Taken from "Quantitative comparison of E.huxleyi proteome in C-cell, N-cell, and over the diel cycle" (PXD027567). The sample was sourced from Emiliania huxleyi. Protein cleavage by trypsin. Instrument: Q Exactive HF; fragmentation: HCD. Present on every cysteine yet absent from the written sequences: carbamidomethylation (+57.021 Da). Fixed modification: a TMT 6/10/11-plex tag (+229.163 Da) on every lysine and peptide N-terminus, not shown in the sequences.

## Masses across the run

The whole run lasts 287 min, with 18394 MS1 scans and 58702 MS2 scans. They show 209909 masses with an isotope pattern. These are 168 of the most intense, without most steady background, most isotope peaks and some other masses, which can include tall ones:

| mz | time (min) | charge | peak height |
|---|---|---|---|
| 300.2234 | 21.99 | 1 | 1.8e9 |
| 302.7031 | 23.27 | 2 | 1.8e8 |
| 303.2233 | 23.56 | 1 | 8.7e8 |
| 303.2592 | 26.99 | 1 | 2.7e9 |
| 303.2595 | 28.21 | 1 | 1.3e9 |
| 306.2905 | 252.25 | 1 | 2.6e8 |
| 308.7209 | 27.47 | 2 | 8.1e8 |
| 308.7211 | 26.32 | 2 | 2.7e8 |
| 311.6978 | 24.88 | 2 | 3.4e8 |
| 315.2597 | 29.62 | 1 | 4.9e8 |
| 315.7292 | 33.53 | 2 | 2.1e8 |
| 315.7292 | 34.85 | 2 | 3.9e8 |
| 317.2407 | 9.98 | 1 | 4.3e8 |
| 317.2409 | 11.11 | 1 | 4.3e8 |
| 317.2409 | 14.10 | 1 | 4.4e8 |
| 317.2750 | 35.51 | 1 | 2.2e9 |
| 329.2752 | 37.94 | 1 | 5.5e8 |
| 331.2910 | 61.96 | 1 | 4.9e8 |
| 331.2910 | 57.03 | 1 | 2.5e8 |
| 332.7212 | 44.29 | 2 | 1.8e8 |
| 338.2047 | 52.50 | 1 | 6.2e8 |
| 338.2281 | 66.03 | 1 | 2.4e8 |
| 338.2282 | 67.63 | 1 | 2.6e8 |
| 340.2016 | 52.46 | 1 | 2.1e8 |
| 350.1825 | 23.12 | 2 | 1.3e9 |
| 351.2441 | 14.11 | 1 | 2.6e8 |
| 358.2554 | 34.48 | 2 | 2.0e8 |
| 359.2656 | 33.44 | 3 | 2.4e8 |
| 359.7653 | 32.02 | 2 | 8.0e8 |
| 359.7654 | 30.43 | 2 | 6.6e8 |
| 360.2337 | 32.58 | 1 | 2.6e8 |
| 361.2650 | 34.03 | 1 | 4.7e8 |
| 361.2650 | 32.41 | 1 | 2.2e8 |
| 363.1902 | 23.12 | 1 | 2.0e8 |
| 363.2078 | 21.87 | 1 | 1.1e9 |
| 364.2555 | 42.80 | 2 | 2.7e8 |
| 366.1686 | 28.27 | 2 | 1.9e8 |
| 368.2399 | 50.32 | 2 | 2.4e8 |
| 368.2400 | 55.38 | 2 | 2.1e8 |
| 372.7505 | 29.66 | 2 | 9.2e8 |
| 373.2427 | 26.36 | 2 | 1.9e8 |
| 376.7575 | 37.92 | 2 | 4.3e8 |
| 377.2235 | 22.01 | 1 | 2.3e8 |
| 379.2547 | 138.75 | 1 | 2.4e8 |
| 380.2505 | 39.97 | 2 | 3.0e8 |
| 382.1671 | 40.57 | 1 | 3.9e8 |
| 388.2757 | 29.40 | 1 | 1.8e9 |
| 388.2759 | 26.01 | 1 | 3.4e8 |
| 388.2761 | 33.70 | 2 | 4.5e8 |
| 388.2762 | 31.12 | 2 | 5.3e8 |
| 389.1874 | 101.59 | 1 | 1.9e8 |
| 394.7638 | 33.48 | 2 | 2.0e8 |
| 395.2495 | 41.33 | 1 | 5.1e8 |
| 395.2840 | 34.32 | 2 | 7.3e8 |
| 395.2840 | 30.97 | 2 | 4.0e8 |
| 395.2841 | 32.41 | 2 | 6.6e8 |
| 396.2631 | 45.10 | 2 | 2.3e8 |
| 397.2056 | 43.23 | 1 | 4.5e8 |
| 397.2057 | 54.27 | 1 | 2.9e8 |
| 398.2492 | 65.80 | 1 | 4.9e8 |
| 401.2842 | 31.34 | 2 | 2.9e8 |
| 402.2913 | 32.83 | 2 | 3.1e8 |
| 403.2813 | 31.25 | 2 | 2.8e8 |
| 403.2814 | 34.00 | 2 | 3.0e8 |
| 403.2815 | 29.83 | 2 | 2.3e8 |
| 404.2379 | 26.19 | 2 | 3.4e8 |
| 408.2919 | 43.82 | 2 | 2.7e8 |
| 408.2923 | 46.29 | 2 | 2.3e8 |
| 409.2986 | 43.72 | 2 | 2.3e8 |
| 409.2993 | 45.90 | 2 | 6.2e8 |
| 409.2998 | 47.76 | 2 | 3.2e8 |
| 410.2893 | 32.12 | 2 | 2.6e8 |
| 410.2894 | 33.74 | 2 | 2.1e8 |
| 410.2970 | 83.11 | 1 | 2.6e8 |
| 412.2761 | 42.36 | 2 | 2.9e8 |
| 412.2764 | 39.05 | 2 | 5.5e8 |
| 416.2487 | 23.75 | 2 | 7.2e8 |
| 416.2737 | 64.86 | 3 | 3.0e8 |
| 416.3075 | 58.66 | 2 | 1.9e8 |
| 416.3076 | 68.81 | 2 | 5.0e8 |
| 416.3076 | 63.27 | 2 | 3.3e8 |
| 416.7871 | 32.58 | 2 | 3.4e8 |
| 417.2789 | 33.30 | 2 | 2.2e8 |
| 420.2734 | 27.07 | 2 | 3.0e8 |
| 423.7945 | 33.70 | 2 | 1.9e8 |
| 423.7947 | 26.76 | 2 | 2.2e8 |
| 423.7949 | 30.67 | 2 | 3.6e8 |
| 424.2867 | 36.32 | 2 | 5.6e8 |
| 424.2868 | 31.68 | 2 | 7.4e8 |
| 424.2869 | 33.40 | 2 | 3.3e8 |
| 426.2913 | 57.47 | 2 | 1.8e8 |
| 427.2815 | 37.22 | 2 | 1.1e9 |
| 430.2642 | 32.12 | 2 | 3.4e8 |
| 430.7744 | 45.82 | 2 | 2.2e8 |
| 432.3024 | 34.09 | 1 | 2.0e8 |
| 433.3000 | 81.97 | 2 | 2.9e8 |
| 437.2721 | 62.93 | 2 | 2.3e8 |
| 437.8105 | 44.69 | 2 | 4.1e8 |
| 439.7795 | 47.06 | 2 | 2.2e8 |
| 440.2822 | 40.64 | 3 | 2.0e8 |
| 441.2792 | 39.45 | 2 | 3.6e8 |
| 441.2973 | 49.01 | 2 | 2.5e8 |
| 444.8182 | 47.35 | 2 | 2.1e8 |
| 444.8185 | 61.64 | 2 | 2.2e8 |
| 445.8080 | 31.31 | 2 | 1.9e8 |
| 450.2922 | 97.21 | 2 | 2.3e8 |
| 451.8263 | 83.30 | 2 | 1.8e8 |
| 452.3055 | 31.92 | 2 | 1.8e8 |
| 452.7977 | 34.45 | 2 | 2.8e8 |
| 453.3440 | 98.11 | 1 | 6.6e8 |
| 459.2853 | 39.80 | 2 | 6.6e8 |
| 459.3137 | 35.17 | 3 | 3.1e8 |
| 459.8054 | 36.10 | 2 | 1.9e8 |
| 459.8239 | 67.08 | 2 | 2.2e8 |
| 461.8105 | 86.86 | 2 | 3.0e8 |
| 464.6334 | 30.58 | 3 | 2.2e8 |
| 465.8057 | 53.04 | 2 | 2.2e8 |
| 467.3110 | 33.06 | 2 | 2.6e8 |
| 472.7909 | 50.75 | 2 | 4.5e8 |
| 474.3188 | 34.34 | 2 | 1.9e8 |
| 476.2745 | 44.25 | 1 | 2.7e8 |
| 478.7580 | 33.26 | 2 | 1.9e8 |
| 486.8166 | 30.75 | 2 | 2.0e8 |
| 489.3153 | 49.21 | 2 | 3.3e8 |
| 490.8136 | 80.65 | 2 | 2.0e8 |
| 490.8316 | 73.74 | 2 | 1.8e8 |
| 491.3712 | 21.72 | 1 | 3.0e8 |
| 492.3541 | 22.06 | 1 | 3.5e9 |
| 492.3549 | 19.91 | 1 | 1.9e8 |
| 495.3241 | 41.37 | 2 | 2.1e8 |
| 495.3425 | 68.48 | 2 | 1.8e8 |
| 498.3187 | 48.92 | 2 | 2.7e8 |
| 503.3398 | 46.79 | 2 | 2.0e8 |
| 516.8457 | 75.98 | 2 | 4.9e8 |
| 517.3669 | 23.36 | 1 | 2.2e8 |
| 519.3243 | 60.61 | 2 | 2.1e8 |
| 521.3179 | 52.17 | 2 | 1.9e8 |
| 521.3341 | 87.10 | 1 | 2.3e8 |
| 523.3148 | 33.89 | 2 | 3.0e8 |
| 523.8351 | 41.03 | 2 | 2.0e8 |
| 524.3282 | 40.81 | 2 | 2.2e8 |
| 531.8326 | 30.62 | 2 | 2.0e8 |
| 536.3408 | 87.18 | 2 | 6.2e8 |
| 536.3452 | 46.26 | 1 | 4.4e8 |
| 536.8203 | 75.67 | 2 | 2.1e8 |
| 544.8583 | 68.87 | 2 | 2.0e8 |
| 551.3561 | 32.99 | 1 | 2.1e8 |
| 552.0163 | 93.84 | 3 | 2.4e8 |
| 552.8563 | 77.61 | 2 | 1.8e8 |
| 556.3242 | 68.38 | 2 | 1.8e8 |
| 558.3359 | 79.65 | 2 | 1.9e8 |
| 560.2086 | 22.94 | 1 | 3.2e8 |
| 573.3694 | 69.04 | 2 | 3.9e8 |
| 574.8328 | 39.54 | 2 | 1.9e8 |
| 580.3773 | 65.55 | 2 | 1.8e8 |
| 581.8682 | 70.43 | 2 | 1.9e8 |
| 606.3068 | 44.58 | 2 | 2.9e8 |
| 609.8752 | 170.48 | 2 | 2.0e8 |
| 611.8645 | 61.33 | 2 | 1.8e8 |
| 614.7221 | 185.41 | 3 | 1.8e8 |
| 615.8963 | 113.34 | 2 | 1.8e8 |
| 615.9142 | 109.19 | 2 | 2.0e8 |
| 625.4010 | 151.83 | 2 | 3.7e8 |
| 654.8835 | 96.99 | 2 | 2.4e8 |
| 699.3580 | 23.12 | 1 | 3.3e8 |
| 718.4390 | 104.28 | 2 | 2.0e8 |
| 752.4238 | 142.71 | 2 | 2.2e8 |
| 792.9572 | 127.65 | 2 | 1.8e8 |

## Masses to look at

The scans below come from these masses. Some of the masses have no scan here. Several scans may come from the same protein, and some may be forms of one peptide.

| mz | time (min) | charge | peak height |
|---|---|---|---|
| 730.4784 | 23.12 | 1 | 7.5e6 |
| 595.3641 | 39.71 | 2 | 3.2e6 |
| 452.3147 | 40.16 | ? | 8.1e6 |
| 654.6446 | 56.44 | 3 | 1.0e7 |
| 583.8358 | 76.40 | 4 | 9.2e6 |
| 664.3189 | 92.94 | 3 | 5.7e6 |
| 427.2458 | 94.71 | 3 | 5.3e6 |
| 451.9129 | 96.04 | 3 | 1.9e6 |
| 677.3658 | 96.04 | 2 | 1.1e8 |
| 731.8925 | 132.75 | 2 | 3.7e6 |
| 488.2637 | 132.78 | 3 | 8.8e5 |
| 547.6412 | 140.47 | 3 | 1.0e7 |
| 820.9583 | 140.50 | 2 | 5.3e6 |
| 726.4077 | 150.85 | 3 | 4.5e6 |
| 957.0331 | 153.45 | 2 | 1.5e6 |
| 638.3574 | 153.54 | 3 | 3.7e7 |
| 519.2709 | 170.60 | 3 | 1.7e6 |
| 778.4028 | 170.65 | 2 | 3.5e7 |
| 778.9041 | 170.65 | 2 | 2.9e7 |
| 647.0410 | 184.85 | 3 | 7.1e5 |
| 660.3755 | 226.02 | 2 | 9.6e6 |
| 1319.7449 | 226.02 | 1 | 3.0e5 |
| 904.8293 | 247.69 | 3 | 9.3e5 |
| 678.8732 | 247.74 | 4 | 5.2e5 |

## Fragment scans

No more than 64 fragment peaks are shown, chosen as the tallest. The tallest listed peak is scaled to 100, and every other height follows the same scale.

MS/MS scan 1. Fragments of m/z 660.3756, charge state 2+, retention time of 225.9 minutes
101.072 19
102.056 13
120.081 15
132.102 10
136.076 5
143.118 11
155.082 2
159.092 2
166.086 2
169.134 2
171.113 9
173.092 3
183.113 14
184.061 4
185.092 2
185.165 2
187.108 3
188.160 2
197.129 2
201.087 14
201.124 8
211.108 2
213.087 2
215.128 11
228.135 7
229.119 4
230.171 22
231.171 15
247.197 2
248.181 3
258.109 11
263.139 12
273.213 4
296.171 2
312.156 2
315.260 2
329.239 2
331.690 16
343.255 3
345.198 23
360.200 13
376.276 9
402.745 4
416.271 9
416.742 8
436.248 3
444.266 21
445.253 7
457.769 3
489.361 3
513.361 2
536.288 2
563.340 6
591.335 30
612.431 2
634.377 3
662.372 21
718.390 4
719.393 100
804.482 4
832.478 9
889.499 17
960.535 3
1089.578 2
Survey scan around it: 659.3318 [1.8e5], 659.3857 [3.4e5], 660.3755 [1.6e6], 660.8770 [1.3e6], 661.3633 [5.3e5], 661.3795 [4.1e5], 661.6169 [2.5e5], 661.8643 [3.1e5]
Fragment assignments: 132.10 (y1), 231.17 (y2), 345.20 (b1), 444.27 (b2), 591.34 (b3), 662.37 (b4), 719.39 (b5), 832.48 (b6), 889.50 (b7), 960.54 (b8), 1089.58 (b9), 416.27 (a2), 563.34 (a3), 634.38 (a4), 804.48 (a6), 143.12 (int GI-CO), 171.11 (int GI), 173.09 (int AE-CO), 201.09 (int AE), 201.12 (int EV-CO), 211.11 (int EV-H2O), 228.14 (int GIG), 229.12 (int EV), 258.11 (int GAE), 102.06 (Imm-E), 120.08 (Imm-F), 230.17 (cleaved tag)
Proposed sequence: DVFAGIGAEVL
Certainty: 99%
Not ruled out: -
Source protein: Photosystem II CP47 reaction center protein (psbB, Q4G3C5)

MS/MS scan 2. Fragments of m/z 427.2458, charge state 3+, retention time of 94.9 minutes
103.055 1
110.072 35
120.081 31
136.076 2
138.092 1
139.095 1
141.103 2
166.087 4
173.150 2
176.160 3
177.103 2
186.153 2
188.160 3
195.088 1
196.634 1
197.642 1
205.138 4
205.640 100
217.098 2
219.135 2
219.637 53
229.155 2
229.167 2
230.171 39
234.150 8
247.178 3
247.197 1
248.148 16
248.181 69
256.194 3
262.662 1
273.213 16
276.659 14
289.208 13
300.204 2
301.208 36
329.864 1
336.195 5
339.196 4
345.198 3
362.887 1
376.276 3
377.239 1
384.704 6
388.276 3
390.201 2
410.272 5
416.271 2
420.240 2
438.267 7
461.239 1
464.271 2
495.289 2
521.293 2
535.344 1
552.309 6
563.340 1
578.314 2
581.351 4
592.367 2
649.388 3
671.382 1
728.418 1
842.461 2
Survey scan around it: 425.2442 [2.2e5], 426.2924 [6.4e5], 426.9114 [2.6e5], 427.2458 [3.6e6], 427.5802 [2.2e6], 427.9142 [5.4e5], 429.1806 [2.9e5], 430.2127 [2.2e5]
Fragment assignments: nothing assigned
Proposed sequence: no peptide assigned

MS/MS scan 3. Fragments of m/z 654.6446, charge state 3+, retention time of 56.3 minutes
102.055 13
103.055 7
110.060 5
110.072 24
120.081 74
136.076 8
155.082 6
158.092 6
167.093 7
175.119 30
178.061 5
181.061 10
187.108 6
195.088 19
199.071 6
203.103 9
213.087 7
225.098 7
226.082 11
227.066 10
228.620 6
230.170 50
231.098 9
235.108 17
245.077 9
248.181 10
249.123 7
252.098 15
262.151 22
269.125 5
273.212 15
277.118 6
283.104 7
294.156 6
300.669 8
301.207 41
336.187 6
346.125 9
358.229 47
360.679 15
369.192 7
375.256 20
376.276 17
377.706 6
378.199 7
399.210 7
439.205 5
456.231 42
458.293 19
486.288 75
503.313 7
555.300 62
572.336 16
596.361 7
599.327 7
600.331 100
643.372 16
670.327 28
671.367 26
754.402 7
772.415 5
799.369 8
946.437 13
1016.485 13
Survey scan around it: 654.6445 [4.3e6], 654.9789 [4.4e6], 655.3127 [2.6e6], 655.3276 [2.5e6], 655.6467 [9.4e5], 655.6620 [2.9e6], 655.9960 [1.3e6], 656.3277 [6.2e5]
Fragment assignments: 175.12 (y1), 262.15 (y2), 399.21 (y3), 456.23 (y4), 228.62 (y4^2), 555.30 (y5), 670.33 (y6), 799.37 (y7), 946.44 (y8), 301.21 (b1), 358.23 (b2), 486.29 (b3), 600.33 (b4), 671.37 (b5), 772.42 (b6), 1016.49 (b8), 158.09 (y1-NH3), 439.21 (y4-NH3), 754.40 (b6-H2O), 273.21 (a1), 458.29 (a3), 572.34 (a4), 643.37 (a5), 167.09 (int GH-CO), 195.09 (int GH), 203.10 (int TE-CO), 213.09 (int TE-H2O), 225.10 (int HS), 227.07 (int ED-H2O), 231.10 (int TE), 245.08 (int ED), 249.12 (int FE-CO), 277.12 (int FE), 294.16 (int VGH), 346.13 (int TED), 102.06 (Imm-E), 110.07 (Imm-H), 120.08 (Imm-F), 230.17 (cleaved tag)
Proposed sequence: AGQNATEDFEDVGHSR
Certainty: 99%
Not ruled out: -
Source protein: Cytochrome b5 (EMIHUDRAFT_351238, R1FZN5)

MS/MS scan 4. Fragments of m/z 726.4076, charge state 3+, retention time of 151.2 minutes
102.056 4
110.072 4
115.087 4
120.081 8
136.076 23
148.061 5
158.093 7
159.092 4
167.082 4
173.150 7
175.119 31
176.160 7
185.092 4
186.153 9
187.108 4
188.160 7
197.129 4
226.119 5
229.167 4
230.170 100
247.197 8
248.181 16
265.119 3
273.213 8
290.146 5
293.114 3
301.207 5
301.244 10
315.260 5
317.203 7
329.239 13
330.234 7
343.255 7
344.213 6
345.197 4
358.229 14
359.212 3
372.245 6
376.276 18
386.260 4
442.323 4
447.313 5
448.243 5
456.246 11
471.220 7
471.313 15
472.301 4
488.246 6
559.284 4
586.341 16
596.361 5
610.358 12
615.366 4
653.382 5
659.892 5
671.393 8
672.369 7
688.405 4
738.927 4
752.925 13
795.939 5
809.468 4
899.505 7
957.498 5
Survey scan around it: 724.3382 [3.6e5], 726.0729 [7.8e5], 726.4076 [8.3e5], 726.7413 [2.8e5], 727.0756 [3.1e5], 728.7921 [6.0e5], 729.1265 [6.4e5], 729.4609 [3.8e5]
Fragment assignments: 175.12 (y1), 488.25 (y4), 559.28 (y5), 672.37 (y6), 957.50 (y9), 795.94 (y12^2), 358.23 (b1), 471.31 (b2), 586.34 (b3), 472.30 (b4^2), 610.36 (b6^2), 659.89 (b7^2), 688.41 (b8^2), 752.93 (b9^2), 809.47 (b10^2), 158.09 (y1-NH3), 471.22 (y4-NH3), 330.23 (a1), 102.06 (Imm-E), 120.08 (Imm-F), 230.17 (cleaved tag)
Proposed sequence: QLDKFEVGELAPSER via the M+1 peak
Certainty: 99%
Not ruled out: -
Source protein: Cytochrome b5 (EMIHUDRAFT_351238, R1FZN5)

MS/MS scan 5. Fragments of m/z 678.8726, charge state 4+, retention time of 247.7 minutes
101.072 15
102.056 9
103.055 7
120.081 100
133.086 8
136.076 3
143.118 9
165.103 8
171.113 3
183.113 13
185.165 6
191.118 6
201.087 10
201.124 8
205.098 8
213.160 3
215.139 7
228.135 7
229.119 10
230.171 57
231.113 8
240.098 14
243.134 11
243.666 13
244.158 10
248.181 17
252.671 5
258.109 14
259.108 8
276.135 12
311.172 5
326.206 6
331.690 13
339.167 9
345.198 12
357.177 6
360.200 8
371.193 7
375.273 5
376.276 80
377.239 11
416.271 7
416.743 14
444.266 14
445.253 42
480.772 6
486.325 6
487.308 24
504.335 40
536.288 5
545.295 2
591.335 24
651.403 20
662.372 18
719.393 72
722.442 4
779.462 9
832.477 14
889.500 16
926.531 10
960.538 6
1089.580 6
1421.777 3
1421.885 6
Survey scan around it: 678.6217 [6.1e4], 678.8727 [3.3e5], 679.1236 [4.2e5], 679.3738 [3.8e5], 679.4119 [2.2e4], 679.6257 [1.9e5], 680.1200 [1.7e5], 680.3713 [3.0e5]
Against scan 1, this peptide measures about 1392.72 Da heavier. The peaks in common include scan 1's b2, b3, b4, b5, b6, b7, b8 and b9.
Fragment assignments: 376.28 (y1), 504.34 (y2), 252.67 (y2^2), 651.40 (y3), 326.21 (y3^2), 722.44 (y4), 779.46 (y5), 926.53 (y6), 345.20 (b1), 444.27 (b2), 591.34 (b3), 662.37 (b4), 719.39 (b5), 832.48 (b6), 889.50 (b7), 960.54 (b8), 1089.58 (b9), 486.33 (y2-H2O), 487.31 (y2-NH3), 244.16 (y2-NH3^2), 416.27 (a2), 143.12 (int GI-CO), 171.11 (int GI), 185.17 (int VL-CO), 201.09 (int AE), 201.12 (int EV-CO), 205.10 (int FG), 213.16 (int VL), 215.14 (int LE-CO), 228.14 (int QV), 229.12 (int EV), 240.10 (int EQ-H2O), 243.13 (int LE), 258.11 (int EQ), 276.14 (int FQ), 339.17 (int EQV-H2O), 357.18 (int EQV), 371.19 (int LEQ), 101.07 (Imm-Q), 102.06 (Imm-E), 120.08 (Imm-F), 230.17 (cleaved tag)
Proposed sequence: DVFAGIGAEVLEQVEFGAFQK
Certainty: 99%
Not ruled out: -
Source protein: Photosystem II CP47 reaction center protein (psbB, Q4G3C5)

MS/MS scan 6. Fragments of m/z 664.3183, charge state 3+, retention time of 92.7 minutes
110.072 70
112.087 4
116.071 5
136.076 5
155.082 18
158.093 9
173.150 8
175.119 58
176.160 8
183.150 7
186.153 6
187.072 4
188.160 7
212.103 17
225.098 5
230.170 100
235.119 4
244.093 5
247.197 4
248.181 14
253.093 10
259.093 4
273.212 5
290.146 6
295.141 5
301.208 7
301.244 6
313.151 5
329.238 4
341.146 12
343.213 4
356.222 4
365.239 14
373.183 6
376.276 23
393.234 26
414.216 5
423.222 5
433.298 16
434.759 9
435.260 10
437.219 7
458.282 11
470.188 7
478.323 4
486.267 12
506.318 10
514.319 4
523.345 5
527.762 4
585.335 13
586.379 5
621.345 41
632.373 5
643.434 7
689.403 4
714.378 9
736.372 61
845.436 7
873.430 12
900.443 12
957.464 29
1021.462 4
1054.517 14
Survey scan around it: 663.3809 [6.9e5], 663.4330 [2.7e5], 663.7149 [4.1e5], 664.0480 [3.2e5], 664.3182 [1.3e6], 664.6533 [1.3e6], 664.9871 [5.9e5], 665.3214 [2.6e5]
Fragment assignments: 175.12 (y1), 290.15 (y2), 1021.46 (y9), 393.23 (b1), 506.32 (b2), 621.35 (b3), 736.37 (b4), 873.43 (b5), 437.22 (b5^2), 158.09 (y1-NH3), 373.18 (y3-CH4SO), 486.27 (y4-CH4SO), 585.34 (y5-CH4SO), 714.38 (y6-CH4SO), 900.44 (y8-CH4SO), 957.46 (y9-CH4SO), 1054.52 (y10-CH4SO), 365.24 (a1), 478.32 (a2), 845.44 (a5), 212.10 (int PGG), 244.09 (int GGE), 341.15 (int PGGE), 470.19 (int PGGEE), 110.07 (Imm-H), 112.09 (Imm-R-NH3), 136.08 (Imm-Y), 230.17 (cleaved tag)
Proposed sequence: YLDDHPGGEEVLM[+15.9949]DR
Certainty: 99%
Not ruled out: -
Source protein: Cytochrome b5 (EMIHUDRAFT_351238, R1FZN5)

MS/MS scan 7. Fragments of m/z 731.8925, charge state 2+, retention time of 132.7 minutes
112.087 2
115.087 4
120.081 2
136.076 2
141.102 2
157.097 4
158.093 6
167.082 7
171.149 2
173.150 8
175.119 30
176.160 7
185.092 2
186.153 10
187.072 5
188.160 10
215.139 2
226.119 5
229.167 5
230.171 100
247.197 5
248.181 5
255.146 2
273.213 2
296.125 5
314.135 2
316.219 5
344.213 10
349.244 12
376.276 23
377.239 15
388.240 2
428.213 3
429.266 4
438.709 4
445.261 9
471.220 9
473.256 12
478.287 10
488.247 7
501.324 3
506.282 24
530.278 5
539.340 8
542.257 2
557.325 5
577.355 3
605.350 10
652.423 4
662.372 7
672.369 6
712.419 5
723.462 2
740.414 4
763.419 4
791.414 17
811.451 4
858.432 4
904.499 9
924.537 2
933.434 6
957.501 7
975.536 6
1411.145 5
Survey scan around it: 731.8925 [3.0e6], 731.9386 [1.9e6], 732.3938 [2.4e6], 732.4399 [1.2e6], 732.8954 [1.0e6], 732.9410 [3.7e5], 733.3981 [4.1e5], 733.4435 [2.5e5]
Fragment assignments: 175.12 (y1), 488.25 (y4), 672.37 (y6), 858.43 (y8), 957.50 (y9), 377.24 (b1), 506.28 (b2), 605.35 (b3), 662.37 (b4), 791.41 (b5), 904.50 (b6), 975.54 (b7), 158.09 (y1-NH3), 471.22 (y4-NH3), 542.26 (y5-NH3), 349.24 (a1), 478.29 (a2), 577.36 (a3), 763.42 (a5), 296.13 (int PSE-H2O), 314.14 (int PSE), 112.09 (Imm-R-NH3), 120.08 (Imm-F), 230.17 (cleaved tag)
Proposed sequence: FEVGELAPSER
Certainty: 99%
Not ruled out: -
Source protein: Cytochrome b5 (EMIHUDRAFT_351238, R1FZN5)
Probable second peptide in the scan: NEGPLALYK, charge 2, m/z 731.94; its peaks: 376.28 (y1), 473.26 (b2), 530.28 (b3), 539.34 (y2), 652.42 (y3), 723.46 (y4), 740.41 (b5), 811.45 (b6), 924.54 (b7)

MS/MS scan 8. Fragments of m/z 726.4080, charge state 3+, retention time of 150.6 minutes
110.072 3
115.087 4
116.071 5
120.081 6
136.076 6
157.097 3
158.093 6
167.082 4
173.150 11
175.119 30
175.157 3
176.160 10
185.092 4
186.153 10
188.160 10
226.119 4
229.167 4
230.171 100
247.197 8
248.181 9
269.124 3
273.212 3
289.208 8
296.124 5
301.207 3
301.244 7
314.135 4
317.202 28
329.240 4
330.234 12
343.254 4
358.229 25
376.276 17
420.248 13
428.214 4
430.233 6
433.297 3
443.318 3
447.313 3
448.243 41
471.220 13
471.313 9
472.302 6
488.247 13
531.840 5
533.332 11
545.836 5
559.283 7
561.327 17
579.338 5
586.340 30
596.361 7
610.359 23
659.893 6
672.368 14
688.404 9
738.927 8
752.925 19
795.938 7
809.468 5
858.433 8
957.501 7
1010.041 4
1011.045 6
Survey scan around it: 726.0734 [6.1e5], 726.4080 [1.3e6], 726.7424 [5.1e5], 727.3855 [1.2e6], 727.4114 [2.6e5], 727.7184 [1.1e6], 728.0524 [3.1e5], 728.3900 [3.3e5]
Fragment assignments: 175.12 (y1), 488.25 (y4), 559.28 (y5), 672.37 (y6), 858.43 (y8), 957.50 (y9), 795.94 (y12^2), 358.23 (b1), 471.31 (b2), 586.34 (b3), 472.30 (b4^2), 545.84 (b5^2), 610.36 (b6^2), 659.89 (b7^2), 688.40 (b8^2), 752.93 (b9^2), 809.47 (b10^2), 158.09 (y1-NH3), 471.22 (y4-NH3), 330.23 (a1), 443.32 (a2), 296.12 (int PSE-H2O), 314.14 (int PSE), 120.08 (Imm-F), 230.17 (cleaved tag)
Proposed sequence: QLDKFEVGELAPSER via the M+1 peak
Certainty: 99%
Not ruled out: -
Source protein: Cytochrome b5 (EMIHUDRAFT_351238, R1FZN5)

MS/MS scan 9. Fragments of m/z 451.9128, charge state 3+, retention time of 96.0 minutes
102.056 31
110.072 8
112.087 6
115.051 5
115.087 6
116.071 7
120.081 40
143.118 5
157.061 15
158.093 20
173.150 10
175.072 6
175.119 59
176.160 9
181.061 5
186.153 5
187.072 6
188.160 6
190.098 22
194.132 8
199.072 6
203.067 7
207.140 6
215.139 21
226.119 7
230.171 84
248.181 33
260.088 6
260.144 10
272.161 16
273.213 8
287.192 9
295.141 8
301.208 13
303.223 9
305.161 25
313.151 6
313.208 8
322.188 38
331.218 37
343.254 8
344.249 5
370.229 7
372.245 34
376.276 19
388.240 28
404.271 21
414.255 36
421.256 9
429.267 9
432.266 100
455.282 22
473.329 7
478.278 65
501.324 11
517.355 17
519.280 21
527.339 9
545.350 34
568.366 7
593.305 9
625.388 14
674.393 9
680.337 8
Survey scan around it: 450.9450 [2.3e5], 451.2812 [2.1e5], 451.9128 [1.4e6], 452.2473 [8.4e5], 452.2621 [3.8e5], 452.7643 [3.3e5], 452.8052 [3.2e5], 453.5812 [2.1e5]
Fragment assignments: 175.12 (y1), 322.19 (y2), 421.26 (y3), 478.28 (y4), 593.31 (y5), 680.34 (y6), 331.22 (b1), 432.27 (b2), 545.35 (b3), 674.39 (b4), 158.09 (y1-NH3), 305.16 (y2-NH3), 414.26 (b2-H2O), 527.34 (b3-H2O), 303.22 (a1), 404.27 (a2), 517.36 (a3), 175.07 (int SD-CO), 203.07 (int SD), 215.14 (int TL), 260.09 (int SDG), 102.06 (Imm-E), 112.09 (Imm-R-NH3), 120.08 (Imm-F), 230.17 (cleaved tag)
Proposed sequence: TTLESDGVFR
Certainty: 99%
Not ruled out: -
Source protein: Photosystem II CP47 reaction center protein (psbB, Q4G3C5)

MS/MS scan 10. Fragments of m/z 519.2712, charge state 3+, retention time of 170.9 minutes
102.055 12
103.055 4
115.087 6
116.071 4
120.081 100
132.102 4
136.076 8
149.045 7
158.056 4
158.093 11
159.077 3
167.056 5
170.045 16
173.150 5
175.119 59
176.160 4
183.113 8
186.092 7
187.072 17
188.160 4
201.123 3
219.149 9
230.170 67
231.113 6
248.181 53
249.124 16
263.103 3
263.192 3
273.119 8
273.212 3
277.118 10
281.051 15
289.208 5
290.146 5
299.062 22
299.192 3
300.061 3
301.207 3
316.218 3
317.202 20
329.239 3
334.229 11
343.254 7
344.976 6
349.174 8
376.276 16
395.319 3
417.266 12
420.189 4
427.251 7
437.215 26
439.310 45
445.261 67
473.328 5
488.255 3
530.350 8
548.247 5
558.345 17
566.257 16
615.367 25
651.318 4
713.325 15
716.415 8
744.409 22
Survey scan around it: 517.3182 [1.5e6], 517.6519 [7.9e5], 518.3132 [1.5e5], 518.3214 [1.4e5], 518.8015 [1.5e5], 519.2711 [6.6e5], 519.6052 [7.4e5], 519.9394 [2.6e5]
Fragment assignments: 175.12 (y1), 290.15 (y2), 437.22 (y3), 566.26 (y4), 713.33 (y5), 317.20 (b1), 445.26 (b2), 558.35 (b3), 615.37 (b4), 744.41 (b5), 158.09 (y1-NH3), 273.12 (y2-NH3), 420.19 (y3-NH3), 548.25 (y4-H2O), 427.25 (b2-H2O), 289.21 (a1), 417.27 (a2), 530.35 (a3), 716.42 (a5), 159.08 (int GE-CO), 187.07 (int GE), 249.12 (int FE-CO), 263.10 (int FD), 277.12 (int FE), 102.06 (Imm-E), 120.08 (Imm-F), 230.17 (cleaved tag)
Proposed sequence: SQLGEVFEFDR
Certainty: 99%
Not ruled out: -
Source protein: Photosystem II CP47 reaction center protein (psbB, Q4G3C5)

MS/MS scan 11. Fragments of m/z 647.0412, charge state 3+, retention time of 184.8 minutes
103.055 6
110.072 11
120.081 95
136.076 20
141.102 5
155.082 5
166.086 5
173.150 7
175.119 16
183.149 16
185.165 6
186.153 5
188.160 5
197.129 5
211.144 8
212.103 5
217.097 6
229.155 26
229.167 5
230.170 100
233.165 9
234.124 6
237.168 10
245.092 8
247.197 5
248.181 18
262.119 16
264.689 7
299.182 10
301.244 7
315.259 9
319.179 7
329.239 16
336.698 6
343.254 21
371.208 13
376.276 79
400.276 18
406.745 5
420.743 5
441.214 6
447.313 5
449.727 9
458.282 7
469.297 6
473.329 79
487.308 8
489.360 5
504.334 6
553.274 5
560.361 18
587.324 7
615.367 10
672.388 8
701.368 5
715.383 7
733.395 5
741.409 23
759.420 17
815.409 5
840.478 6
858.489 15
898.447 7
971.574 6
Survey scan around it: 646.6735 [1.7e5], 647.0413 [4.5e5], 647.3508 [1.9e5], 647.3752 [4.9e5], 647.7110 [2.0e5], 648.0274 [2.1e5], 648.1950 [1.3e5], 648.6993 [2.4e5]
Fragment assignments: 376.28 (y1), 473.33 (y2), 237.17 (y2^2), 560.36 (y3), 329.24 (b1), 400.28 (b2), 487.31 (b3), 615.37 (b4), 672.39 (b5), 759.42 (b6), 858.49 (b7), 971.57 (b8), 469.30 (b3-H2O), 741.41 (b6-H2O), 840.48 (b7-H2O), 301.24 (a1), 234.12 (int FN-CO), 262.12 (int FN), 120.08 (Imm-F), 230.17 (cleaved tag)
Proposed sequence: VASQGSVLFNFSPK
Certainty: 99%
Not ruled out: -
Source protein: Uncharacterized protein (EHUX00137_LOCUS26082, A0A6S9VZN4)

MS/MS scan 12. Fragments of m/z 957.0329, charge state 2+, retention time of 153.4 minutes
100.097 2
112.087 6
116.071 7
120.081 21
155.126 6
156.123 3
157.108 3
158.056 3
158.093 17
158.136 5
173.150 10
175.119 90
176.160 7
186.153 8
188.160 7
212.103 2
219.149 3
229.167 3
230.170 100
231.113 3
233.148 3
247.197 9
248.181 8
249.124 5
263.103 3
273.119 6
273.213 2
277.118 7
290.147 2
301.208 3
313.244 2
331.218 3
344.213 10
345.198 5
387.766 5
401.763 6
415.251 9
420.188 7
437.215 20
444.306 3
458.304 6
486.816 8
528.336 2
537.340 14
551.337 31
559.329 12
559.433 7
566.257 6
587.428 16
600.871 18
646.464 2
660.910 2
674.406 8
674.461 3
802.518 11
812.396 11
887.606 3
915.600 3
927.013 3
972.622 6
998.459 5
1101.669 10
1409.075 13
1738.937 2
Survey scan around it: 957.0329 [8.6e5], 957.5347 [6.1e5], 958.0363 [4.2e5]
Compared with scan 10, the neutral mass is about 357.26 Da heavier. Recurring here: that scan's y1, y2, y3 and y4. Moved by the same mass: scan 10's b1 to 674.46 (b2 here), b2 to 802.52 (b3 here), b3 to 915.60 (b4 here), b4 to 972.62 (b5 here), b5 to 1101.67 (b6 here).
Fragment assignments: 175.12 (y1), 290.15 (y2), 437.22 (y3), 566.26 (y4), 812.40 (y6), 998.46 (y8), 587.43 (b1), 674.46 (b2), 802.52 (b3), 915.60 (b4), 972.62 (b5), 1101.67 (b6), 551.34 (b6^2), 600.87 (b7^2), 674.41 (b8^2), 1738.94 (b11), 157.11 (y1-H2O), 158.09 (y1-NH3), 273.12 (y2-NH3), 420.19 (y3-NH3), 559.43 (a1), 646.46 (a2), 887.61 (a4), 249.12 (int FE-CO), 263.10 (int FD), 277.12 (int FE), 112.09 (Imm-R-NH3), 120.08 (Imm-F), 230.17 (cleaved tag)
Proposed sequence: KSQLGEVFEFDR
Certainty: 99%
Not ruled out: -
Source protein: Photosystem II CP47 reaction center protein (psbB, Q4G3C5)

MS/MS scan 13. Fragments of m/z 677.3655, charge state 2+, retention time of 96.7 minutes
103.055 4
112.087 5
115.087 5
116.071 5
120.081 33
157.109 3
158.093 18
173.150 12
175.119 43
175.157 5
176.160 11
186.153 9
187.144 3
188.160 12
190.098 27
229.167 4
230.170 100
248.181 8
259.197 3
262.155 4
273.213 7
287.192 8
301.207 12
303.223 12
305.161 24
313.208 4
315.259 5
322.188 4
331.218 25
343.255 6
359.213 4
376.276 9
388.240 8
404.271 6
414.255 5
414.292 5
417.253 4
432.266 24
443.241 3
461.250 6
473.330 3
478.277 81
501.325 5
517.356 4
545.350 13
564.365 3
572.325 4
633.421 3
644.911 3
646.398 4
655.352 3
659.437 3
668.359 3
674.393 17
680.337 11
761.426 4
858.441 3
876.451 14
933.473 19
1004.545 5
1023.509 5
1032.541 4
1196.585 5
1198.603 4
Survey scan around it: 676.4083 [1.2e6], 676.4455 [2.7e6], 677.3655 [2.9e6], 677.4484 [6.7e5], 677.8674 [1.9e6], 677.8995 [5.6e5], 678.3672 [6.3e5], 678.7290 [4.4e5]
The same neutral mass as scan 9, at another charge. The peaks in common include that scan's b1, b2, b3, b4, y1, y2, y4 and y6.
Fragment assignments: 175.12 (y1), 322.19 (y2), 478.28 (y4), 680.34 (y6), 1023.51 (y9), 331.22 (b1), 432.27 (b2), 545.35 (b3), 674.39 (b4), 761.43 (b5), 876.45 (b6), 933.47 (b7), 1032.54 (b8), 157.11 (y1-H2O), 158.09 (y1-NH3), 305.16 (y2-NH3), 461.25 (y4-NH3), 414.26 (b2-H2O), 858.44 (b6-H2O), 303.22 (a1), 404.27 (a2), 517.36 (a3), 646.40 (a4), 1004.55 (a8), 668.36 (p-H2O^2), 112.09 (Imm-R-NH3), 120.08 (Imm-F), 230.17 (cleaved tag)
Proposed sequence: TTLESDGVFR
Certainty: 99%
Not ruled out: -
Source protein: Photosystem II CP47 reaction center protein (psbB, Q4G3C5)

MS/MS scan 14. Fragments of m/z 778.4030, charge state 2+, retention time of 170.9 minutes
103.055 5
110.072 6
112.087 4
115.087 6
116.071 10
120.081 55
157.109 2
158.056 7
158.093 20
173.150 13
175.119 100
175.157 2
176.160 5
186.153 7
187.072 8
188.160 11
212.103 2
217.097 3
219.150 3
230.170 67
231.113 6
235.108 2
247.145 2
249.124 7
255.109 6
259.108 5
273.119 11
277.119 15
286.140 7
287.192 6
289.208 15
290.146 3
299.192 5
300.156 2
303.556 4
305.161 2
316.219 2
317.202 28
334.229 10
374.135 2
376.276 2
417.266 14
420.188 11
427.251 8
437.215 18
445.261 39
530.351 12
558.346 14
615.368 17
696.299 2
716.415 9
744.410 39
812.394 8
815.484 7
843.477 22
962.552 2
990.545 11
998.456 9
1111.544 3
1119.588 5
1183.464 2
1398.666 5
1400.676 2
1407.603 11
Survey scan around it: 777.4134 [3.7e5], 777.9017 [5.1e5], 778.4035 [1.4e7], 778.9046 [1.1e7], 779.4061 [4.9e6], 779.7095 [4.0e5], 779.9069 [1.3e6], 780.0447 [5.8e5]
Same neutral mass as scan 10, in a different charge state and at about the same time. Recurring here: scan 10's b1, b2, b3, b4, b5, y1, y2 and y3.
Fragment assignments: 175.12 (y1), 290.15 (y2), 437.22 (y3), 812.39 (y6), 998.46 (y8), 1111.54 (y9), 317.20 (b1), 445.26 (b2), 558.35 (b3), 615.37 (b4), 744.41 (b5), 843.48 (b6), 990.55 (b7), 1119.59 (b8), 157.11 (y1-H2O), 158.09 (y1-NH3), 273.12 (y2-NH3), 420.19 (y3-NH3), 696.30 (y5-NH3), 427.25 (b2-H2O), 289.21 (a1), 417.27 (a2), 530.35 (a3), 716.42 (a5), 815.48 (a6), 962.55 (a7), 187.07 (int GE), 219.15 (int VF-CO), 247.15 (int VF), 249.12 (int FE-CO), 259.11 (int FE-H2O), 277.12 (int FE), 286.14 (int GEV), 300.16 (int LGE), 112.09 (Imm-R-NH3), 120.08 (Imm-F), 230.17 (cleaved tag)
Proposed sequence: SQLGEVFEFDR
Certainty: 99%
Not ruled out: -
Source protein: Photosystem II CP47 reaction center protein (psbB, Q4G3C5)

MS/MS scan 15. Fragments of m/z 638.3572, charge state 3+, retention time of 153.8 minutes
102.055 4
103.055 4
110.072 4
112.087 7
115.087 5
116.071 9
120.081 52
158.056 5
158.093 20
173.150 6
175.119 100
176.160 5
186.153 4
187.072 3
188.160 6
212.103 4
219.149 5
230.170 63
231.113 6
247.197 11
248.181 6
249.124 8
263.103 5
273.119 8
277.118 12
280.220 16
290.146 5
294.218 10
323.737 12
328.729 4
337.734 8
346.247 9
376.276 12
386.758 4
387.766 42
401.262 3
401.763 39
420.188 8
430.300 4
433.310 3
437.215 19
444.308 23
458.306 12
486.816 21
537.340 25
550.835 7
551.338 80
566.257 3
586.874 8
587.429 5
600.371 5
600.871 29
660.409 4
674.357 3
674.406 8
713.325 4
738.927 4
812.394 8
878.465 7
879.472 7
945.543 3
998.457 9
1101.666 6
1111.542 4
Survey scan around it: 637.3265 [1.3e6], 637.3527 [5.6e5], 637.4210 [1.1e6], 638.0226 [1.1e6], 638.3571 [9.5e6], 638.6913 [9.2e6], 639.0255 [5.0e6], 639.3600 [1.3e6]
Same neutral mass as scan 12, at another charge and at about the same time. Recurring here: that scan's b7^2, b8^2, y1, y2, y3, y4, y6 and y8.
Fragment assignments: 175.12 (y1), 290.15 (y2), 437.22 (y3), 566.26 (y4), 713.33 (y5), 812.39 (y6), 998.46 (y8), 1111.54 (y9), 587.43 (b1), 294.22 (b1^2), 337.73 (b2^2), 401.76 (b3^2), 458.31 (b4^2), 486.82 (b5^2), 1101.67 (b6), 551.34 (b6^2), 600.87 (b7^2), 674.41 (b8^2), 738.93 (b9^2), 158.09 (y1-NH3), 273.12 (y2-NH3), 420.19 (y3-NH3), 328.73 (b2-H2O^2), 187.07 (int GE), 249.12 (int FE-CO), 263.10 (int FD), 277.12 (int FE), 102.06 (Imm-E), 112.09 (Imm-R-NH3), 120.08 (Imm-F), 230.17 (cleaved tag)
Proposed sequence: KSQLGEVFEFDR
Certainty: 99%
Not ruled out: -
Source protein: Photosystem II CP47 reaction center protein (psbB, Q4G3C5)

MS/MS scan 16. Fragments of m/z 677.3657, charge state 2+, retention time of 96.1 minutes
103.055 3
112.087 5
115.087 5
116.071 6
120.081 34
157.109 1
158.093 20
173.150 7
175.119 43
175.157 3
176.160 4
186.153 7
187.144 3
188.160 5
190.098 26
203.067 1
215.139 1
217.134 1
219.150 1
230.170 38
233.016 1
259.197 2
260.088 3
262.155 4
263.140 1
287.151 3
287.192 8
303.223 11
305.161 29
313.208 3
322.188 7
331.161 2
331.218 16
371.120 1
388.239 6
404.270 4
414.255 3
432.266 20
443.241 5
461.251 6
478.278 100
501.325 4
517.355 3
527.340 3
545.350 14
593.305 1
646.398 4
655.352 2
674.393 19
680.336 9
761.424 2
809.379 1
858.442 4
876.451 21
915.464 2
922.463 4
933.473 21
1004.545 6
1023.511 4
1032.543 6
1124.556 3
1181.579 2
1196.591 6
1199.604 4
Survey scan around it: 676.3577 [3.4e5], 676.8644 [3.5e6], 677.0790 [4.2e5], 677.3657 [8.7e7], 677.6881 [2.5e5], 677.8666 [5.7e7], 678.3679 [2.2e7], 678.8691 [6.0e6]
Same neutral mass as scan 9, at another charge and at about the same time. Shared peaks include scan 9's b2, b3, b4, y1, y2, y4, y5 and y6.
Fragment assignments: 175.12 (y1), 322.19 (y2), 478.28 (y4), 593.31 (y5), 680.34 (y6), 809.38 (y7), 922.46 (y8), 1023.51 (y9), 331.22 (b1), 432.27 (b2), 545.35 (b3), 674.39 (b4), 761.42 (b5), 876.45 (b6), 933.47 (b7), 1032.54 (b8), 157.11 (y1-H2O), 158.09 (y1-NH3), 305.16 (y2-NH3), 461.25 (y4-NH3), 414.26 (b2-H2O), 527.34 (b3-H2O), 858.44 (b6-H2O), 915.46 (b7-H2O), 303.22 (a1), 404.27 (a2), 517.36 (a3), 646.40 (a4), 1004.55 (a8), 187.14 (int TL-CO), 203.07 (int SD), 215.14 (int TL), 260.09 (int SDG), 112.09 (Imm-R-NH3), 120.08 (Imm-F), 230.17 (cleaved tag)
Proposed sequence: TTLESDGVFR
Certainty: 99%
Not ruled out: -
Source protein: Photosystem II CP47 reaction center protein (psbB, Q4G3C5)

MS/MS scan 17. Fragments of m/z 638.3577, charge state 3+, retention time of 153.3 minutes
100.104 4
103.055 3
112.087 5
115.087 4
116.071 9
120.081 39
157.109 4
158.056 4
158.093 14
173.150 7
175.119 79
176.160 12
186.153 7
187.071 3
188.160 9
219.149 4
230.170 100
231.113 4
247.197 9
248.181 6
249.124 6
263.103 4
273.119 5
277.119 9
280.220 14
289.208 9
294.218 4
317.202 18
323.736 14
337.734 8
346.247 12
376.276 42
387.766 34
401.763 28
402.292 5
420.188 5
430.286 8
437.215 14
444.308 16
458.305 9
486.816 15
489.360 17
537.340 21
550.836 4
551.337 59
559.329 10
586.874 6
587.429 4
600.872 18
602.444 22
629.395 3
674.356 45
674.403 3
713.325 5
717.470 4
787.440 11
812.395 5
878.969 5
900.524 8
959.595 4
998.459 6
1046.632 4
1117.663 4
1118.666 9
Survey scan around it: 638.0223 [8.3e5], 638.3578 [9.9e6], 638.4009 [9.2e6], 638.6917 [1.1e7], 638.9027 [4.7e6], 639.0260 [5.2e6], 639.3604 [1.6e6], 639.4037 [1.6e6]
The same neutral mass as scan 12, at another charge and at about the same time. The peaks in common include that scan's b1, b6^2, b7^2, b8^2, y1, y3, y6 and y8.
Fragment assignments: 175.12 (y1), 437.22 (y3), 713.33 (y5), 812.40 (y6), 998.46 (y8), 587.43 (b1), 294.22 (b1^2), 337.73 (b2^2), 401.76 (b3^2), 458.31 (b4^2), 486.82 (b5^2), 551.34 (b6^2), 600.87 (b7^2), 674.40 (b8^2), 157.11 (y1-H2O), 158.09 (y1-NH3), 273.12 (y2-NH3), 420.19 (y3-NH3), 112.09 (Imm-R-NH3), 120.08 (Imm-F), 230.17 (cleaved tag)
Proposed sequence: KSQLGEVFEFDR
Certainty: 99%
Not ruled out: -
Source protein: Photosystem II CP47 reaction center protein (psbB, Q4G3C5)

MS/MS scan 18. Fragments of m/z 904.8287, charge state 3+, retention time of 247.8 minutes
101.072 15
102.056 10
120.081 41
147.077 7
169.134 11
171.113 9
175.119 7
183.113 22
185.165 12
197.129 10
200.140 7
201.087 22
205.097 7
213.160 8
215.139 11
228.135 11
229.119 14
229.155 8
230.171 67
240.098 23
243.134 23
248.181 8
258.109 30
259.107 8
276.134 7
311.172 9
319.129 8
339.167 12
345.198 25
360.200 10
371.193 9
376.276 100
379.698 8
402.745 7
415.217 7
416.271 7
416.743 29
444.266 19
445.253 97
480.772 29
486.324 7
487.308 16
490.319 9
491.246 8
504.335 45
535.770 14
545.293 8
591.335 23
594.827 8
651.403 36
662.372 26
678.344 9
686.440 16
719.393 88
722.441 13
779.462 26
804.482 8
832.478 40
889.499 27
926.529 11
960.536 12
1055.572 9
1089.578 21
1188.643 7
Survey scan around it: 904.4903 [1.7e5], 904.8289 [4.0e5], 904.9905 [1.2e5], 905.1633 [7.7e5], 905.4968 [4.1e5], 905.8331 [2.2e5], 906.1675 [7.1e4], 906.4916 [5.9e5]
The same neutral mass as scan 5, in a different charge state and at about the same time. The peaks in common include that scan's b8, b9, y1, y2, y3, y4, y5 and y6.
Fragment assignments: 376.28 (y1), 504.34 (y2), 651.40 (y3), 722.44 (y4), 779.46 (y5), 926.53 (y6), 1055.57 (y7), 345.20 (b1), 444.27 (b2), 591.34 (b3), 662.37 (b4), 719.39 (b5), 832.48 (b6), 889.50 (b7), 960.54 (b8), 1089.58 (b9), 1188.64 (b10), 486.32 (y2-H2O), 487.31 (y2-NH3), 416.27 (a2), 804.48 (a6), 171.11 (int GI), 185.17 (int VL-CO), 200.14 (int QV-CO), 201.09 (int AE), 205.10 (int FG), 213.16 (int VL), 215.14 (int LE-CO), 228.14 (int QV), 229.12 (int EV), 240.10 (int EQ-H2O), 243.13 (int LE), 258.11 (int EQ), 276.13 (int FQ), 371.19 (int LEQ), 101.07 (Imm-Q), 102.06 (Imm-E), 120.08 (Imm-F), 230.17 (cleaved tag)
Proposed sequence: DVFAGIGAEVLEQVEFGAFQK
Certainty: 99%
Not ruled out: -
Source protein: Photosystem II CP47 reaction center protein (psbB, Q4G3C5)

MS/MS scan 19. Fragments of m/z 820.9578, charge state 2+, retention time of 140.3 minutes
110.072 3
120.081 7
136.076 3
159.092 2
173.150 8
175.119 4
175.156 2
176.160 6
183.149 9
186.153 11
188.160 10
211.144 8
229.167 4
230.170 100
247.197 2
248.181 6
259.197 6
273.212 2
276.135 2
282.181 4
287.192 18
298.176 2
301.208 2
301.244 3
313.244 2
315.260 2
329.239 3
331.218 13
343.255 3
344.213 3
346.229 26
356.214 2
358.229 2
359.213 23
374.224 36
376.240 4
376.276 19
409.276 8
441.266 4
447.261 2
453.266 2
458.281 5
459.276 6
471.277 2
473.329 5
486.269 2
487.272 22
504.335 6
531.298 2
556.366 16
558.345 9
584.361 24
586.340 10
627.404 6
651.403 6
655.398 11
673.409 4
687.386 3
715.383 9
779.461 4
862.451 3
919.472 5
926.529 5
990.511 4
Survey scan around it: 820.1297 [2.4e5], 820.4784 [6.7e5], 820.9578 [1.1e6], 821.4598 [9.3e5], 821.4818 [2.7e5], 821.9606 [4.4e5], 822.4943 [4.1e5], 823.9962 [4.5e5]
Relative to scan 5, the neutral mass is about 1071.56 Da lighter. Shared peaks include that scan's y1, y2, y3, y5 and y6.
Fragment assignments: 376.28 (y1), 504.34 (y2), 651.40 (y3), 779.46 (y5), 926.53 (y6), 359.21 (b1), 487.27 (b2), 586.34 (b3), 715.38 (b4), 862.45 (b5), 919.47 (b6), 990.51 (b7), 331.22 (a1), 459.28 (a2), 558.35 (a3), 687.39 (a4), 276.14 (int FGA), 120.08 (Imm-F), 230.17 (cleaved tag)
Proposed sequence: EQVEFGAFQK
Certainty: 99%
Not ruled out: -
Source protein: Photosystem II CP47 reaction center protein (psbB, Q4G3C5)

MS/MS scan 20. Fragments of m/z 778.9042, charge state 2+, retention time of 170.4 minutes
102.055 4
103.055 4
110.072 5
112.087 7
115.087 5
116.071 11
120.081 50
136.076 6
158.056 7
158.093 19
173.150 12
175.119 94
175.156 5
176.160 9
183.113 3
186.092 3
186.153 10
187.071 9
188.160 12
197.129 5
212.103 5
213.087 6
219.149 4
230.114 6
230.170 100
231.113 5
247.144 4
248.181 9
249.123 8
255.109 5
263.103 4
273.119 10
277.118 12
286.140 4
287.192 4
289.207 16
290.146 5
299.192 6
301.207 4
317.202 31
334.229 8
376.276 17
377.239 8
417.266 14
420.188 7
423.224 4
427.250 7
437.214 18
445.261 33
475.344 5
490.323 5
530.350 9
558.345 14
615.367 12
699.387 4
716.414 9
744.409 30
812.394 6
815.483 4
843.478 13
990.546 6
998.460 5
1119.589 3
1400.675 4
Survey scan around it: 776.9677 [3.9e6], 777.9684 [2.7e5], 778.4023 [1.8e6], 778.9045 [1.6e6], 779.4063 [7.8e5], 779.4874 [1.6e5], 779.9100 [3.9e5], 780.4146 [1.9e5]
Fragment assignments: 175.12 (y1), 290.15 (y2), 437.21 (y3), 812.39 (y6), 998.46 (y8), 317.20 (b1), 445.26 (b2), 558.35 (b3), 615.37 (b4), 744.41 (b5), 843.48 (b6), 990.55 (b7), 1119.59 (b8), 158.09 (y1-NH3), 273.12 (y2-NH3), 420.19 (y3-NH3), 427.25 (b2-H2O), 289.21 (a1), 417.27 (a2), 530.35 (a3), 716.41 (a5), 815.48 (a6), 187.07 (int GE), 219.15 (int VF-CO), 247.14 (int VF), 249.12 (int FE-CO), 263.10 (int FD), 277.12 (int FE), 286.14 (int GEV), 102.06 (Imm-E), 112.09 (Imm-R-NH3), 120.08 (Imm-F), 230.17 (cleaved tag)
Proposed sequence: SQLGEVFEFDR via the M+1 peak
Certainty: 99%
Not ruled out: -
Source protein: Photosystem II CP47 reaction center protein (psbB, Q4G3C5)

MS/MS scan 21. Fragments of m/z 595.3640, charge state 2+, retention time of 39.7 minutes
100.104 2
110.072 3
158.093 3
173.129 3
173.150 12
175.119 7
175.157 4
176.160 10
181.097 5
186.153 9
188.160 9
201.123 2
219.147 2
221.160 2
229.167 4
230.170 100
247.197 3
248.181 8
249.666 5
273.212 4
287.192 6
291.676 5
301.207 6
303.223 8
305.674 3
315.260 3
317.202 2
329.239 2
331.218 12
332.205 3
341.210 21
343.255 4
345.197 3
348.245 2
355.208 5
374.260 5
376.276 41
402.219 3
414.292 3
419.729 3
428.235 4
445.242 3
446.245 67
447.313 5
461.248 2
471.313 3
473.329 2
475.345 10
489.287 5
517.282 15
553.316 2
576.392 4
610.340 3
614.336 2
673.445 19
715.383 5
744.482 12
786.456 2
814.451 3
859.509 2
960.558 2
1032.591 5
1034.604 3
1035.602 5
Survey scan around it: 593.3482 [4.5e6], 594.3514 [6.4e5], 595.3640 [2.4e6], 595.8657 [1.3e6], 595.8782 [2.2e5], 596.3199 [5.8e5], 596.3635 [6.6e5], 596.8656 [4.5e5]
Fragment assignments: 376.28 (y1), 475.35 (y2), 576.39 (y3), 673.45 (y4), 744.48 (y5), 859.51 (y6), 331.22 (b1), 446.25 (b2), 517.28 (b3), 614.34 (b4), 715.38 (b5), 814.45 (b6), 428.24 (b2-H2O), 303.22 (a1), 489.29 (a3), 786.46 (a6), 173.13 (int TV-CO), 201.12 (int TV), 230.17 (cleaved tag)
Proposed sequence: TDAPTVK
Certainty: 99%
Not ruled out: -
Source protein: Photosystem II CP47 reaction center protein (psbB, Q4G3C5)

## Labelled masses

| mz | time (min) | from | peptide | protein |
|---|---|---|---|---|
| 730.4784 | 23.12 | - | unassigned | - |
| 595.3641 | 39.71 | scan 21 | TDAPTVK | psbB |
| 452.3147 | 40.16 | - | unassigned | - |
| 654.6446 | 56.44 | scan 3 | AGQNATEDFEDVGHSR | Cytochrome b5 (R1FZN5) |
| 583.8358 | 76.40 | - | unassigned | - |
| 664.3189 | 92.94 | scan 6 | YLDDHPGGEEVLM[+15.9949]DR | Cytochrome b5 (R1FZN5) |
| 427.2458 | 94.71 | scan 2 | unassigned | - |
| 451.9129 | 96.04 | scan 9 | TTLESDGVFR | psbB |
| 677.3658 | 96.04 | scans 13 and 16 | TTLESDGVFR | psbB |
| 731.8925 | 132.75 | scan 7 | FEVGELAPSER | Cytochrome b5 (R1FZN5) |
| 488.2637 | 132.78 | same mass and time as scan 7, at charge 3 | FEVGELAPSER | Cytochrome b5 (R1FZN5) |
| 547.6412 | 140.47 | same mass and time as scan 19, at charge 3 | EQVEFGAFQK | psbB |
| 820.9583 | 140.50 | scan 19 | EQVEFGAFQK | psbB |
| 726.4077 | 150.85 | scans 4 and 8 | QLDKFEVGELAPSER via the M+1 peak | Cytochrome b5 (R1FZN5) |
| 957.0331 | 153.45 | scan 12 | KSQLGEVFEFDR | psbB |
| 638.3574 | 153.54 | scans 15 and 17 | KSQLGEVFEFDR | psbB |
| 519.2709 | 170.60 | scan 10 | SQLGEVFEFDR | psbB |
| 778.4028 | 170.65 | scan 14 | SQLGEVFEFDR | psbB |
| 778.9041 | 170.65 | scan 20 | SQLGEVFEFDR via the M+1 peak | psbB |
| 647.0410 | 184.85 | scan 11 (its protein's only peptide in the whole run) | VASQGSVLFNFSPK | Uncharacterized protein (A0A6S9VZN4) (rests on one peptide) |
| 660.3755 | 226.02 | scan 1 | DVFAGIGAEVL | psbB |
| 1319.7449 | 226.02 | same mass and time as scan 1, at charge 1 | DVFAGIGAEVL | psbB |
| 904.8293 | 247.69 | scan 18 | DVFAGIGAEVLEQVEFGAFQK | psbB |
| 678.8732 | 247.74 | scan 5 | DVFAGIGAEVLEQVEFGAFQK | psbB |

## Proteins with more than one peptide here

- Scans 1, 5, 9, 10, 12, 13, 14, 15, 16, 17, 18, 19, 20 and 21: 7 peptides of Photosystem II CP47 reaction center protein (psbB, Q4G3C5). These scans cover residues 412-418, 423-444 and 477-497 of its 509 residues.
- Scans 3, 4, 6, 7 and 8: 4 peptides of Cytochrome b5 (EMIHUDRAFT_351238, R1FZN5). These scans cover residues 51-81 and 86-100 of its 150 residues.